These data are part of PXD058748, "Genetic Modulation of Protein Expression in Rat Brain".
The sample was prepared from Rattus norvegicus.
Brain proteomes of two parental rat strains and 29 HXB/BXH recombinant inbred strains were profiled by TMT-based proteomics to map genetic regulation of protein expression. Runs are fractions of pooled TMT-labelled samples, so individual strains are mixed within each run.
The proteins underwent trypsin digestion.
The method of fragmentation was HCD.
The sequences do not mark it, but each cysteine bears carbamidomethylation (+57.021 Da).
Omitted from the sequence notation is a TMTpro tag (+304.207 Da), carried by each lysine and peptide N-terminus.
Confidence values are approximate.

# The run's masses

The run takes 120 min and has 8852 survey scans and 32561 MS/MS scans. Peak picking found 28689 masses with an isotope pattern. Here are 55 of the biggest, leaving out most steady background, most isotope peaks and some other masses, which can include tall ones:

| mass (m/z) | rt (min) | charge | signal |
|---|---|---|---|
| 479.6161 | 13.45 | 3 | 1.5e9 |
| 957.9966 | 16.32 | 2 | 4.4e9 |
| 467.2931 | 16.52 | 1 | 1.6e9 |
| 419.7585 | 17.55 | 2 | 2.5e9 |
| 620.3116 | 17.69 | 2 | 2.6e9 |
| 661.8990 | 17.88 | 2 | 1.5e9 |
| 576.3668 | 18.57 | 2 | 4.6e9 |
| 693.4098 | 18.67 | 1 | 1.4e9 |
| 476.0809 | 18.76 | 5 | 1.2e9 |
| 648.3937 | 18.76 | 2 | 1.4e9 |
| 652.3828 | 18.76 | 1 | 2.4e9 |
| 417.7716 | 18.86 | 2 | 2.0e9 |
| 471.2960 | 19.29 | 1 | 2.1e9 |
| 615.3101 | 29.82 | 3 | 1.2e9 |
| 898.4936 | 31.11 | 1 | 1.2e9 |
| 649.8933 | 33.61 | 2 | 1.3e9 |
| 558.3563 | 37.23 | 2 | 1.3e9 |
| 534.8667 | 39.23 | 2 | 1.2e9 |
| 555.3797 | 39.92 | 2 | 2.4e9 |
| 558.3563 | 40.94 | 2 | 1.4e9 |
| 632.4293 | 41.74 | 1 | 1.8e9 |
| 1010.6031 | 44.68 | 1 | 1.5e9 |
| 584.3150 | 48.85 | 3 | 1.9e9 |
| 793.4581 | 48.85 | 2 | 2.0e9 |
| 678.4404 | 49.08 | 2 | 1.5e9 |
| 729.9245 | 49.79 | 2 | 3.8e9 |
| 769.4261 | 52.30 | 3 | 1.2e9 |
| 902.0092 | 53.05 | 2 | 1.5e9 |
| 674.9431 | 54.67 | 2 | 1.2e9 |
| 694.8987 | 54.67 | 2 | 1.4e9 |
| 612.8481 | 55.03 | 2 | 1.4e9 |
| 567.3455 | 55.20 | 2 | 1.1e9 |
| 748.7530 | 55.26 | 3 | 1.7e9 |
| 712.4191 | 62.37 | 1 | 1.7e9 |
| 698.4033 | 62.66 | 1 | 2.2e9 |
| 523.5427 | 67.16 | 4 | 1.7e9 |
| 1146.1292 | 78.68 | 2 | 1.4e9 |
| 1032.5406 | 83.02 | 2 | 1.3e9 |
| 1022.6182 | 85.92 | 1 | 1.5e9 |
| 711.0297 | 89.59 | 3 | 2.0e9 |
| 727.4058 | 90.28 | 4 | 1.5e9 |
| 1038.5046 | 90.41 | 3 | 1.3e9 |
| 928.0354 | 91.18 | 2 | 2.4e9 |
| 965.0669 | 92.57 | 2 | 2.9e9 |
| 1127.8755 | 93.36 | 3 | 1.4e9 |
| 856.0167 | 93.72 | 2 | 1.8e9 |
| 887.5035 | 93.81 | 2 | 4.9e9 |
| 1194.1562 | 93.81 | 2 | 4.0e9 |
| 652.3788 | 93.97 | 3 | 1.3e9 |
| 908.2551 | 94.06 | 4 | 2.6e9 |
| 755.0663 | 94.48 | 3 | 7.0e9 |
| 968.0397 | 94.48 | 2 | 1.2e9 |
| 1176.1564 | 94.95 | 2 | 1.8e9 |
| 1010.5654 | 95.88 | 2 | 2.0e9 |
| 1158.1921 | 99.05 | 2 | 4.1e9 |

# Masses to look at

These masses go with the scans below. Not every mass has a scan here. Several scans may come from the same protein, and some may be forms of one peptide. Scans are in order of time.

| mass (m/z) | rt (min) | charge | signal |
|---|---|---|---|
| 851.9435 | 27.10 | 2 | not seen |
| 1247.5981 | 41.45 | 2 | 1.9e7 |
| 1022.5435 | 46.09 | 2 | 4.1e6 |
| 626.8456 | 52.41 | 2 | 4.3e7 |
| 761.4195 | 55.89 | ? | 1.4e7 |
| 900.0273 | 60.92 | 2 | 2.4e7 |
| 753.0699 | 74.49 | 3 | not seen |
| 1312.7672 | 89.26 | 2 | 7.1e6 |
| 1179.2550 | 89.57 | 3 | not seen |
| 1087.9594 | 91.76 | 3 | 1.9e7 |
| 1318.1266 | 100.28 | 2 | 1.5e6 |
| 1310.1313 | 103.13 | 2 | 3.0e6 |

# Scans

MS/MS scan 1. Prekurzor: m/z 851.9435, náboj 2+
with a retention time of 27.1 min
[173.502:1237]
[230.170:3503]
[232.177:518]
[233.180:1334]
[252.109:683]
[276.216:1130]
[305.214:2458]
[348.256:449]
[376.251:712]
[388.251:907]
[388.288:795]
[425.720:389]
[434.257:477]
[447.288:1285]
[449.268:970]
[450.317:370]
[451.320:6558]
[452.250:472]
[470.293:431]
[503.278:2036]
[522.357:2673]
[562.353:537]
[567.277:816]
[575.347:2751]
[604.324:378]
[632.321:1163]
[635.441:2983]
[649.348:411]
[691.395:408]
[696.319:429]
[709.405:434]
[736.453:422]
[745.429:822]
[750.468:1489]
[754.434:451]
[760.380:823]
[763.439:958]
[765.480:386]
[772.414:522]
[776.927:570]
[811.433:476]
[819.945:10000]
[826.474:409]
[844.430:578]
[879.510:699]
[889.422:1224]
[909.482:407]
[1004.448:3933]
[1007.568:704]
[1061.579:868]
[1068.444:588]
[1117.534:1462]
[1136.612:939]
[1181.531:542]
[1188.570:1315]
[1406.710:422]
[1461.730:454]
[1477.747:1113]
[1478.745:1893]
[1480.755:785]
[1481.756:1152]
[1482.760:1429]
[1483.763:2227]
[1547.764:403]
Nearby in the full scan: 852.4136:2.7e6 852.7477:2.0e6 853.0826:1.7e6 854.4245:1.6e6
Possible identities:
* M[+15.9949]DEQEDLAK (99%)
Source protein: Dishevelled associated activator of morphogenesis 2 (Daam2, A0A0G2K988)
Matched peaks: {"whole tag": 305.214, "y1": 451.320, "b1": 452.250, "b2-64": 503.278, "y2": 522.357, "b2": 567.277, "b3-64": 632.321, "y3": 635.441, "b3": 696.319, "y4": 750.468, "b4-64": 760.380, "p-64(2+)": 819.945, "y5": 879.510, "b5-64": 889.422, "b6-64": 1004.448, "y6": 1007.568, "b6": 1068.444, "b7-64": 1117.534, "y7": 1136.612, "b7": 1181.531, "b8-64": 1188.570}

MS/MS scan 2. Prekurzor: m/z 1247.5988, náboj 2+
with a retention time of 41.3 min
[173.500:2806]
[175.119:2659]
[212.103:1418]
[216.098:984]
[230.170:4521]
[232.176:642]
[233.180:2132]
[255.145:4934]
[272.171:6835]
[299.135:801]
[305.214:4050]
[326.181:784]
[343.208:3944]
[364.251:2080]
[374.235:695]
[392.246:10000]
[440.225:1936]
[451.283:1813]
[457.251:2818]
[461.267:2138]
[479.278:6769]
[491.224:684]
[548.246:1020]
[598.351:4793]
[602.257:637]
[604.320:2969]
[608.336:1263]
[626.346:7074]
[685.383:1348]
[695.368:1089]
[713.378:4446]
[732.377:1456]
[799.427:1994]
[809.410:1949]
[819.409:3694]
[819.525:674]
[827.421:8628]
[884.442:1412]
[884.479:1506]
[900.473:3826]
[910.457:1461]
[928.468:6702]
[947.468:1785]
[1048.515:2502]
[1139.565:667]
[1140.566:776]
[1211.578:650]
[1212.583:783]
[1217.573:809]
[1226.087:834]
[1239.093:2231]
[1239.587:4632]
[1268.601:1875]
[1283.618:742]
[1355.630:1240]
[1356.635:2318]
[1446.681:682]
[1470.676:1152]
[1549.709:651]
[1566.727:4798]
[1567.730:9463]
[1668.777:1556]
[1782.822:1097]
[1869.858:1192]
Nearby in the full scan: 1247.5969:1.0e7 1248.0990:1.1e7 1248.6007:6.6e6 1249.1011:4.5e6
Possible identities:
* SSFSNTPNSGYTQSQFNAPR (99%)
Source protein: Caprin-1 (Caprin1, Q5M9G3)
Matched peaks: {"y1": 175.119, "internal-PN": 212.103, "internal-NT": 216.098, "y2-17": 255.145, "y2": 272.171, "internal-PNS": 299.135, "whole tag": 305.214, "y3-17": 326.181, "y3": 343.208, "a1": 364.251, "b1": 392.246, "y4-17": 440.225, "a2": 451.283, "y4": 457.251, "b2-18": 461.267, "b2": 479.278, "internal-QSQF": 491.224, "a3": 598.351, "y5": 604.320, "b3-18": 608.336, "b3": 626.346, "a4": 685.383, "b4-18": 695.368, "b4": 713.378, "y6": 732.377, "a5": 799.427, "b5-18": 809.410, "y7": 819.409, "b5": 827.421, "a6": 900.473, "b6-18": 910.457, "b6": 928.468, "y8": 947.468, "y9": 1048.515, "b8": 1139.565, "b8 isotope": 1140.566, "y10": 1211.578, "y10 isotope": 1212.583, "p-17(2+)": 1239.093, "p-17(2+) isotope": 1239.587, "y11": 1268.601, "b10": 1283.618, "y12": 1355.630, "b11": 1446.681, "y14-17": 1549.709, "y14": 1566.727}

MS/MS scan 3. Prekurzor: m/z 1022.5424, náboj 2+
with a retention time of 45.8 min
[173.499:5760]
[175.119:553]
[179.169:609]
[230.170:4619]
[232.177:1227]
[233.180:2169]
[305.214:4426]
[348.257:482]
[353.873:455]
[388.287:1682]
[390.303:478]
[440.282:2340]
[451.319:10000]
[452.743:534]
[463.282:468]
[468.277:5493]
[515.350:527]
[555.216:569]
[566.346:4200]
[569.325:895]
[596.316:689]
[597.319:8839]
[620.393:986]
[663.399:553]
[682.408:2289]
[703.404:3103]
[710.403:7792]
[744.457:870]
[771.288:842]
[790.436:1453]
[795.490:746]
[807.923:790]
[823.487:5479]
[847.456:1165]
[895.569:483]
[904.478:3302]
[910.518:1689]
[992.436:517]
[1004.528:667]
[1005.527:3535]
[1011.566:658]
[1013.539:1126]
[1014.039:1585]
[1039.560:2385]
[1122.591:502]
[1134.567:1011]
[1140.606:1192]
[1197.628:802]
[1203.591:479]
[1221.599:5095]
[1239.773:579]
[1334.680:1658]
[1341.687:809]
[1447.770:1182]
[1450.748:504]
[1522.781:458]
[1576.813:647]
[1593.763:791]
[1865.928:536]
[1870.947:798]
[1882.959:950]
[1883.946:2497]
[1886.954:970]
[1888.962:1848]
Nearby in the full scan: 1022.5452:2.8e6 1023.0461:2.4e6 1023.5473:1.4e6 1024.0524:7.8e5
Possible identities:
* YELISETGGSHDK (99%)
Source protein: Spermatid perinuclear RNA-binding protein (Strbp, A0ABK0M762) (or a close relative)
Matched peaks: {"whole tag": 305.214, "a1": 440.282, "y1": 451.319, "y6(2+)": 452.743, "b1": 468.277, "y2": 566.346, "a2": 569.325, "b2": 597.319, "a3": 682.408, "y3": 703.404, "b3": 710.403, "y4": 790.436, "a4": 795.490, "b4": 823.487, "y5": 847.456, "y6": 904.478, "b5": 910.518, "y7": 1005.527, "a6": 1011.566, "p-18(2+)": 1013.539, "p-17(2+)": 1014.039, "b6": 1039.560, "b7-18": 1122.591, "y8": 1134.567, "b7": 1140.606, "b8": 1197.628, "y9-18": 1203.591, "y9": 1221.599, "y10": 1334.680, "b10": 1341.687, "y11": 1447.770, "y12": 1576.813, "b12": 1593.763}

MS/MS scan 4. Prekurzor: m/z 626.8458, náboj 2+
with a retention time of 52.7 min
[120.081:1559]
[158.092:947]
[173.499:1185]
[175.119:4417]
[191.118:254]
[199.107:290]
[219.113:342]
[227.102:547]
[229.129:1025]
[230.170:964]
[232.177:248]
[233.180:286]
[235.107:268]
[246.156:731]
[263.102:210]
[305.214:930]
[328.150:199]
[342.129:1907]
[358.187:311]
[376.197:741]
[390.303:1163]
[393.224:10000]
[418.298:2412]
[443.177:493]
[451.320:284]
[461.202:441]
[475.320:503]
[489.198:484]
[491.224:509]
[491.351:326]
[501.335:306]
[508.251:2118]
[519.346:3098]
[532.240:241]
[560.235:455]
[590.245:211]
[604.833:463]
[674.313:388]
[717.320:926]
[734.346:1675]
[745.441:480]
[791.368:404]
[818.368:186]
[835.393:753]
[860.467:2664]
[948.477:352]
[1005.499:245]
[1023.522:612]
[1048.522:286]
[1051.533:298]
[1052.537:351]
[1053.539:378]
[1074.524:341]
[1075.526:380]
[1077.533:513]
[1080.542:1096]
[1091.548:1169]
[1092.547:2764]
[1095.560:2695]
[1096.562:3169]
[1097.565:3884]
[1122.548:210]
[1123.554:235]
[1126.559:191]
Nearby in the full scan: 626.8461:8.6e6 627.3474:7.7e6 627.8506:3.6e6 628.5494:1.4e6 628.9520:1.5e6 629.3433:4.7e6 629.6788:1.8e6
Possible identities:
* LTPEDFAR (99%)
Source protein: Vacuolar protein sorting-associated protein VTA1 homolog (Vta1, A6JP73)
Matched peaks: {"F immonium": 120.081, "y1-17": 158.092, "y1": 175.119, "internal-FA-28": 191.118, "internal-TP": 199.107, "internal-FA": 219.113, "internal-PE": 227.102, "y2-17": 229.129, "internal-DF-28": 235.107, "y2": 246.156, "internal-DF": 263.102, "whole tag": 305.214, "internal-TPE": 328.150, "internal-PED": 342.129, "y3-17": 376.197, "a1": 390.303, "y3": 393.224, "b1": 418.298, "internal-TPED": 443.177, "internal-PEDF": 489.198, "y4-17": 491.224, "a2": 491.351, "b2-18": 501.335, "y4": 508.251, "b2": 519.346, "internal-PEDFA": 560.235, "y6-17": 717.320, "y6": 734.346, "b4": 745.441, "y7-17": 818.368, "y7": 835.393, "b5": 860.467}

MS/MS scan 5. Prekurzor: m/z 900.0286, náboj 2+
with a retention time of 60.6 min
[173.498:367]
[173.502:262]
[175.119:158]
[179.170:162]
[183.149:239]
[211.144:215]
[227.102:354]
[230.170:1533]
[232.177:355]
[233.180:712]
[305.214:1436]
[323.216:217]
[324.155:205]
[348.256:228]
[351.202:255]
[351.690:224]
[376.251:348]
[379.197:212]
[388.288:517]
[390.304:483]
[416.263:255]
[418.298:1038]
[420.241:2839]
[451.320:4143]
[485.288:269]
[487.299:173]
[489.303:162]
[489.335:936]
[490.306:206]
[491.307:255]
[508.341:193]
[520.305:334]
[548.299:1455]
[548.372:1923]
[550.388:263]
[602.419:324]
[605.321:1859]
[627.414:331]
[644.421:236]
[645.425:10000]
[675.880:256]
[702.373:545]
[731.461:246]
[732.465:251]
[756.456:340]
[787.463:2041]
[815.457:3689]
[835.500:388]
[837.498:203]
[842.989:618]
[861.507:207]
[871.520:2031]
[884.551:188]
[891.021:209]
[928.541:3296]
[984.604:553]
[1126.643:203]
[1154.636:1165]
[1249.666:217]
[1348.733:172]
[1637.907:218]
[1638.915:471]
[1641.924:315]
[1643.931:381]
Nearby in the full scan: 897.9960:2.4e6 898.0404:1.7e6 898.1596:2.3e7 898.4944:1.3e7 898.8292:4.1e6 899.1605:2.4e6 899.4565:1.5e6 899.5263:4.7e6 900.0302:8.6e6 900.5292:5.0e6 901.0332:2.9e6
Possible identities:
* DQGPILPEPPK (99%)
Source protein: Microtubule-associated protein 6 (Map6, Q63560)
Matched peaks: {"internal-PI-28": 183.149, "internal-PI": 211.144, "internal-PE": 227.102, "whole tag": 305.214, "internal-PEP": 324.155, "b1": 420.241, "y1": 451.320, "a2": 520.305, "b2": 548.299, "y2": 548.372, "b3": 605.321, "y3-18": 627.414, "y3": 645.425, "b4": 702.373, "y4-18": 756.456, "a5": 787.463, "b5": 815.457, "y5": 871.520, "p-18(2+)": 891.021, "b6": 928.541, "y6": 984.604, "a8": 1126.643, "b8": 1154.636, "b10": 1348.733}

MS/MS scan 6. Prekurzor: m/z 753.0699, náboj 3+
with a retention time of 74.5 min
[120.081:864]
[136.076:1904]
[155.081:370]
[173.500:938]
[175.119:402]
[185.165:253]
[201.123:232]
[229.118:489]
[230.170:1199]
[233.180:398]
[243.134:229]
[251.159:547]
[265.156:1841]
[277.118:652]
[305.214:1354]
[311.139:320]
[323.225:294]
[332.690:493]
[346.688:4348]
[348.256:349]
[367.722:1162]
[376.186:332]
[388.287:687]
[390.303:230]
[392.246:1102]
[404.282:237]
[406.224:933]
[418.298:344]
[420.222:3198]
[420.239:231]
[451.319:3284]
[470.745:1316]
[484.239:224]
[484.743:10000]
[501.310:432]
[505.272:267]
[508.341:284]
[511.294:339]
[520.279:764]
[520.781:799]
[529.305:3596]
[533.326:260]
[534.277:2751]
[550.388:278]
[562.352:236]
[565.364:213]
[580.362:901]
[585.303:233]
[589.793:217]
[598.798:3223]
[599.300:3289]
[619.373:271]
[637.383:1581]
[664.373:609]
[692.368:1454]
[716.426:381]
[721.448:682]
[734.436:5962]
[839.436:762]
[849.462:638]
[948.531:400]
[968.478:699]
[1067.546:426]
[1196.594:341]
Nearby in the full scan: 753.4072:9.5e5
Possible identities:
* SHYFEVEIVDPGEK (99%)
Source protein: SPRY domain containing 3 (Spryd3, F1M7P8)
Matched peaks: {"F immonium": 120.081, "Y immonium": 136.076, "internal-PG": 155.081, "internal-EV-28": 201.123, "internal-EV": 229.118, "internal-EI": 243.134, "b2(2+)": 265.156, "internal-FE": 277.118, "whole tag": 305.214, "internal-YF": 311.139, "b3(2+)": 346.688, "y4(2+)": 367.722, "internal-FEV": 376.186, "b1": 392.246, "b4(2+)": 420.222, "y1": 451.319, "b5(2+)": 484.743, "a2": 501.310, "b2-18": 511.294, "b2": 529.305, "b6(2+)": 534.277, "y2-18": 562.352, "y2": 580.362, "b7-18(2+)": 589.793, "b7(2+)": 598.798, "b7(2+) isotope": 599.300, "y3-18": 619.373, "y3": 637.383, "a3": 664.373, "b3": 692.368, "y4-18": 716.426, "y4": 734.436, "b4": 839.436, "y5": 849.462, "y6": 948.531, "b5": 968.478, "b6": 1067.546, "b7": 1196.594}

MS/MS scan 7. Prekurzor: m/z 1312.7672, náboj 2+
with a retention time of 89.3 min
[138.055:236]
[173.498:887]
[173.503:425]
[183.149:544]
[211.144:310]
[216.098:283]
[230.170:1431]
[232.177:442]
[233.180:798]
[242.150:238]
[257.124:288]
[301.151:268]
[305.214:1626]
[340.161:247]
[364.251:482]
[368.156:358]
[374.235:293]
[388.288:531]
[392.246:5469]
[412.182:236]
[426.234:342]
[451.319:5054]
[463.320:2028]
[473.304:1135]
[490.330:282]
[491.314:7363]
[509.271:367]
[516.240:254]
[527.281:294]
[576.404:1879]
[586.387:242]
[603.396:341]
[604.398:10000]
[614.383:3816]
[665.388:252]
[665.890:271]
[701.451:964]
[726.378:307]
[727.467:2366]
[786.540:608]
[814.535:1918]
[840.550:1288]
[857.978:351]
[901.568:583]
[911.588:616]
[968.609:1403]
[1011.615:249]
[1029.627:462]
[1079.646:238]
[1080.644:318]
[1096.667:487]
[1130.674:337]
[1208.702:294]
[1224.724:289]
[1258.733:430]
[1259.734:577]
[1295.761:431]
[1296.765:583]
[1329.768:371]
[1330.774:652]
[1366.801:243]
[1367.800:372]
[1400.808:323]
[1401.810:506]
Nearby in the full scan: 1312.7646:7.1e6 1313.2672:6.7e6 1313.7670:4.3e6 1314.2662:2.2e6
Possible identities:
* SVLPISQTQAAQQGALLYK (99%)
Source protein: Protein 4.2 (Epb42, A6HPL9)
Matched peaks: {"internal-LP-28": 183.149, "internal-LP": 211.144, "internal-SQ": 216.098, "internal-GAL": 242.150, "internal-QQ": 257.124, "internal-TQA": 301.151, "whole tag": 305.214, "a1": 364.251, "b1": 392.246, "internal-PISQ": 426.234, "y1": 451.319, "a2": 463.320, "b2-18": 473.304, "b2": 491.314, "internal-PISQT": 527.281, "a3": 576.404, "b3-18": 586.387, "b3": 604.398, "y2": 614.383, "b4": 701.451, "y3": 727.467, "a5": 786.540, "b5": 814.535, "y4": 840.550, "b6": 901.568, "y5": 911.588, "y6": 968.609, "b7-18": 1011.615, "b7": 1029.627, "y7-17": 1079.646, "y7-17 isotope": 1080.644, "y7": 1096.667, "b8": 1130.674, "y8": 1224.724, "b9": 1258.733, "b9 isotope": 1259.734, "y9": 1295.761, "y9 isotope": 1296.765, "b10": 1329.768, "y10": 1366.801, "y10 isotope": 1367.800, "b11": 1400.808, "b11 isotope": 1401.810}

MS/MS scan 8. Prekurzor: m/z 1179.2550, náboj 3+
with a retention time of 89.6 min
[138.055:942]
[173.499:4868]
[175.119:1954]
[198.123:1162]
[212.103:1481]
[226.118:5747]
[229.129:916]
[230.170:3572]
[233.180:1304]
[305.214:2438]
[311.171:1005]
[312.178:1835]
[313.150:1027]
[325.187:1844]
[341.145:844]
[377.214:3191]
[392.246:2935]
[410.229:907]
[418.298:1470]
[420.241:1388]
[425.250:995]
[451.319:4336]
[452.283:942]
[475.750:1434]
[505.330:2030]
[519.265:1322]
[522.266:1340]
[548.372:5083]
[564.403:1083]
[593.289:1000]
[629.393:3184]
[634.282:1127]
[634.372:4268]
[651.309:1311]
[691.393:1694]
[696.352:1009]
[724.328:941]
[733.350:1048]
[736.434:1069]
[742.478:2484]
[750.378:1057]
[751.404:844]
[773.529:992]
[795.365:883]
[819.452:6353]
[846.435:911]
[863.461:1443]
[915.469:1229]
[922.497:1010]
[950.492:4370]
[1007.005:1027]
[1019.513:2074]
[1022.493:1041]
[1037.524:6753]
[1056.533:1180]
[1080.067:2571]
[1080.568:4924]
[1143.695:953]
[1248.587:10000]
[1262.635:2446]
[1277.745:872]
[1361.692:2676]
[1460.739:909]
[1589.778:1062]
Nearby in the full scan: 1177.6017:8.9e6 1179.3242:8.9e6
Possible identities:
* SLEGQMSPQVPNM[+15.9949]LNEVIPENLAMTDTTR (99%)
Source protein: Reticulon-3 (Rtn3, Q6RJR6)
Matched peaks: {"y1": 175.119, "internal-PQ-28": 198.123, "internal-PN": 212.103, "internal-PQ": 226.118, "whole tag": 305.214, "internal-VPN": 311.171, "internal-SPQ": 313.150, "internal-PQV": 325.187, "internal-PEN": 341.145, "y3": 377.214, "b1": 392.246, "b2": 505.330, "y5": 593.289, "b3": 634.372, "b4": 691.393, "y6": 724.328, "y7": 795.365, "b5": 819.452, "a6": 922.497, "b6": 950.492, "b7-18": 1019.513, "y9": 1022.493, "b7": 1037.524, "y11": 1248.587, "b9": 1262.635, "b10": 1361.692, "y13": 1460.739, "y14": 1589.778}

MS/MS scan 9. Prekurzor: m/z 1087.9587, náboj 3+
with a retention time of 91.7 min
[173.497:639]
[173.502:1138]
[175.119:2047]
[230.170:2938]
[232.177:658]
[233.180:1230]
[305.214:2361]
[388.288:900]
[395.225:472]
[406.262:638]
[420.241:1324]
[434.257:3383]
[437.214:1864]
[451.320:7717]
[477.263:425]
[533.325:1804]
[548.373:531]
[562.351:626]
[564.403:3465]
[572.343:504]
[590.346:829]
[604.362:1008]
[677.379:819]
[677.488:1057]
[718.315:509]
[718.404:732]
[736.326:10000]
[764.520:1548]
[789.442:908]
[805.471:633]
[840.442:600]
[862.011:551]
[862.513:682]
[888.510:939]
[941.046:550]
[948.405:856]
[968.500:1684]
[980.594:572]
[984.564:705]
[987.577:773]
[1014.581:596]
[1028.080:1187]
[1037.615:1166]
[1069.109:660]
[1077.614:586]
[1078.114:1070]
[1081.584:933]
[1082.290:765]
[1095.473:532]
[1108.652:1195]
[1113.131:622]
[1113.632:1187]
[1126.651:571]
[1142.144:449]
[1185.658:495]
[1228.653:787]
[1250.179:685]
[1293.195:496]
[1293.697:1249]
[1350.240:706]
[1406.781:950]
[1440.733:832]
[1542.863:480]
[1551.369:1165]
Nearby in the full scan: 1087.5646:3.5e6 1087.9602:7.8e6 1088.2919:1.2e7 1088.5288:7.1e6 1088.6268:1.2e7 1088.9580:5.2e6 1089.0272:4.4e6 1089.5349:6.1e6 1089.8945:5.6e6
Possible identities:
* EVANAVVRPLGQALGTSSVAGSESLLK (99%)
Source protein: Ral GTPase activating protein non-catalytic subunit beta (Ralgapb, A0ABK0L3R6)
Matched peaks: {"whole tag": 305.214, "a1": 406.262, "b1": 434.257, "y1": 451.320, "b2": 533.325, "y2": 564.403, "b8(2+)": 572.343, "b3": 604.362, "y3": 677.488, "b4": 718.404, "y4": 764.520, "b5": 789.442, "b13(2+)": 805.471, "b14(2+)": 862.011, "b14(2+) isotope": 862.513, "b6": 888.510, "b16(2+)": 941.046, "y6": 980.594, "b17(2+)": 984.564, "b7": 987.577, "b18(2+)": 1028.080, "y7": 1037.615, "b19-17(2+)": 1069.109, "b19(2+)": 1077.614, "b19(2+) isotope": 1078.114, "p-17(3+)": 1082.290, "y8": 1108.652, "b20(2+)": 1113.131, "b20(2+) isotope": 1113.632, "b8-17": 1126.651, "b24(2+)": 1293.195, "b24(2+) isotope": 1293.697}

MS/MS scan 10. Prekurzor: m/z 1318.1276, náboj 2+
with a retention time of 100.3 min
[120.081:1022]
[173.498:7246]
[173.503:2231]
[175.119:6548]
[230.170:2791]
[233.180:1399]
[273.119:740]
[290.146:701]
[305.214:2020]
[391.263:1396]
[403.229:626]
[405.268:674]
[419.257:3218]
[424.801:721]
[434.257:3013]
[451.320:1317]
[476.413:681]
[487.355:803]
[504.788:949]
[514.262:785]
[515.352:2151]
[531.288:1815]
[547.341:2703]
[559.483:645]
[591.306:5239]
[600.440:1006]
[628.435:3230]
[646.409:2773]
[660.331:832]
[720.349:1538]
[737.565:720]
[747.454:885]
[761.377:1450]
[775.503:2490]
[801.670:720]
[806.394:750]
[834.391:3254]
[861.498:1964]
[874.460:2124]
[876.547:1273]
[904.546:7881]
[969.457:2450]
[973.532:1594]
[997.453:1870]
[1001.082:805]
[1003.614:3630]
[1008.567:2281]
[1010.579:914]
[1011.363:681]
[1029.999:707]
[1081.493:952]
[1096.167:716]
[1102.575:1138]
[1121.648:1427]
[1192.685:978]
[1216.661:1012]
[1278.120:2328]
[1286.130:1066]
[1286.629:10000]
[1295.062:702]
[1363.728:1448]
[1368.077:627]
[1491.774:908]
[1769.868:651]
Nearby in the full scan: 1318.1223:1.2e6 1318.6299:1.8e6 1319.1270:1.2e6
Possible identities:
* NGDENYM[+15.9949]EFLEVLTEQLDR (99%)
Source protein: Solute carrier family 12 member 5 (Slc12a5, Q63633)
Matched peaks: {"F immonium": 120.081, "y1": 175.119, "y2-17": 273.119, "y2": 290.146, "whole tag": 305.214, "a1": 391.263, "y3": 403.229, "b1": 419.257, "y4-17": 514.262, "y4": 531.288, "b3": 591.306, "y5": 660.331, "b4": 720.349, "y6": 761.377, "a5": 806.394, "b5": 834.391, "y7": 874.460, "a6": 969.457, "y8": 973.532, "b6": 997.453, "y9": 1102.575, "p-64(2+)": 1286.130, "y12": 1491.774}

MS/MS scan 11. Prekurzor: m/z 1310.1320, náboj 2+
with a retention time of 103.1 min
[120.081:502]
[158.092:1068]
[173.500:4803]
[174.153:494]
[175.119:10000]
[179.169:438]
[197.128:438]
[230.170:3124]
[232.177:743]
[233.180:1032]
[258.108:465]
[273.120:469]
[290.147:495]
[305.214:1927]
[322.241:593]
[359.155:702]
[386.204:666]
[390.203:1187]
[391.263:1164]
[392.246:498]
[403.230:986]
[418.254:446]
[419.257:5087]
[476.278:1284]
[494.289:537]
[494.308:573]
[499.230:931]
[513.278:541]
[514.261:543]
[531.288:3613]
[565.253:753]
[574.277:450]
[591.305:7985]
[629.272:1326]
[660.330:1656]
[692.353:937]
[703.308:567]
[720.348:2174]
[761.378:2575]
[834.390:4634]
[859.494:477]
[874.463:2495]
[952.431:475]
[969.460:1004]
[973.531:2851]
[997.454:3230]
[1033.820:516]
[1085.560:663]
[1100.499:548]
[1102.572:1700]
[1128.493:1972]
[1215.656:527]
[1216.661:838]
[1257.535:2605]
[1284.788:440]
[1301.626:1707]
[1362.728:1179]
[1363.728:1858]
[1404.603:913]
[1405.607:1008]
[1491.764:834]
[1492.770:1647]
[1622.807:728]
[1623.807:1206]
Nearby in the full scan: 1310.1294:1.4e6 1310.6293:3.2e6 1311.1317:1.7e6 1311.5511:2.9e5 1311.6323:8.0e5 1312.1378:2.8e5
Against scan 10, this peptide measures about 15.99 Da lighter. Shared peaks include that scan's y3, y4, y5, y6, y7, y8, y9 and y12.
Possible identities:
* NGDENYMEFLEVLTEQLDR (99%)
Source protein: Solute carrier family 12 member 5 (Slc12a5, Q63633)
Matched peaks: {"F immonium": 120.081, "y1-17": 158.092, "y1": 175.119, "internal-EQ": 258.108, "y2-17": 273.120, "y2": 290.147, "whole tag": 305.214, "internal-TEQ": 359.155, "y3-17": 386.204, "internal-EFL": 390.203, "a1": 391.263, "y3": 403.230, "b1": 419.257, "b2": 476.278, "y4-18": 513.278, "y4-17": 514.261, "y4": 531.288, "b3-17": 574.277, "b3": 591.305, "y5": 660.330, "a4": 692.353, "b4": 720.348, "y6": 761.378, "b5": 834.390, "y7": 874.463, "a6": 969.460, "y8": 973.531, "b6": 997.454, "a7": 1100.499, "y9": 1102.572, "b7": 1128.493, "y10": 1215.656, "b8": 1257.535, "p-17(2+)": 1301.626, "y11": 1362.728, "y11 isotope": 1363.728, "b9": 1404.603, "b9 isotope": 1405.607, "y12": 1491.764, "y13": 1622.807, "y13 isotope": 1623.807}

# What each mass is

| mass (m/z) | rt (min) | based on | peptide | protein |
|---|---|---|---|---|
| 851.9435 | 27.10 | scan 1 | M[+15.9949]DEQEDLAK | Daam2 |
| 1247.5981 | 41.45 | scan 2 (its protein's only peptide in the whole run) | SSFSNTPNSGYTQSQFNAPR | Caprin1 (rests on one peptide) |
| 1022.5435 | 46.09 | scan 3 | YELISETGGSHDK | Strbp (or a close relative) |
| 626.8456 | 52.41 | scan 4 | LTPEDFAR | Vta1 |
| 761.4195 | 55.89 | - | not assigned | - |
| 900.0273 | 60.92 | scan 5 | DQGPILPEPPK | Map6 |
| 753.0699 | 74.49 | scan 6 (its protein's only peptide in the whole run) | SHYFEVEIVDPGEK | Spryd3 (rests on one peptide) |
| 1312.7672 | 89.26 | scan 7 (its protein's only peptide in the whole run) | SVLPISQTQAAQQGALLYK | Epb42 (rests on one peptide) |
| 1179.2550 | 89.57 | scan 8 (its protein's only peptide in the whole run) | SLEGQMSPQVPNM[+15.9949]LNEVIPENLAMTDTTR | Rtn3 (rests on one peptide) |
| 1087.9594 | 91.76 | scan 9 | EVANAVVRPLGQALGTSSVAGSESLLK | Ralgapb |
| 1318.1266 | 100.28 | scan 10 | NGDENYM[+15.9949]EFLEVLTEQLDR | Slc12a5 |
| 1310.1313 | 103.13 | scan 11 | NGDENYMEFLEVLTEQLDR | Slc12a5 |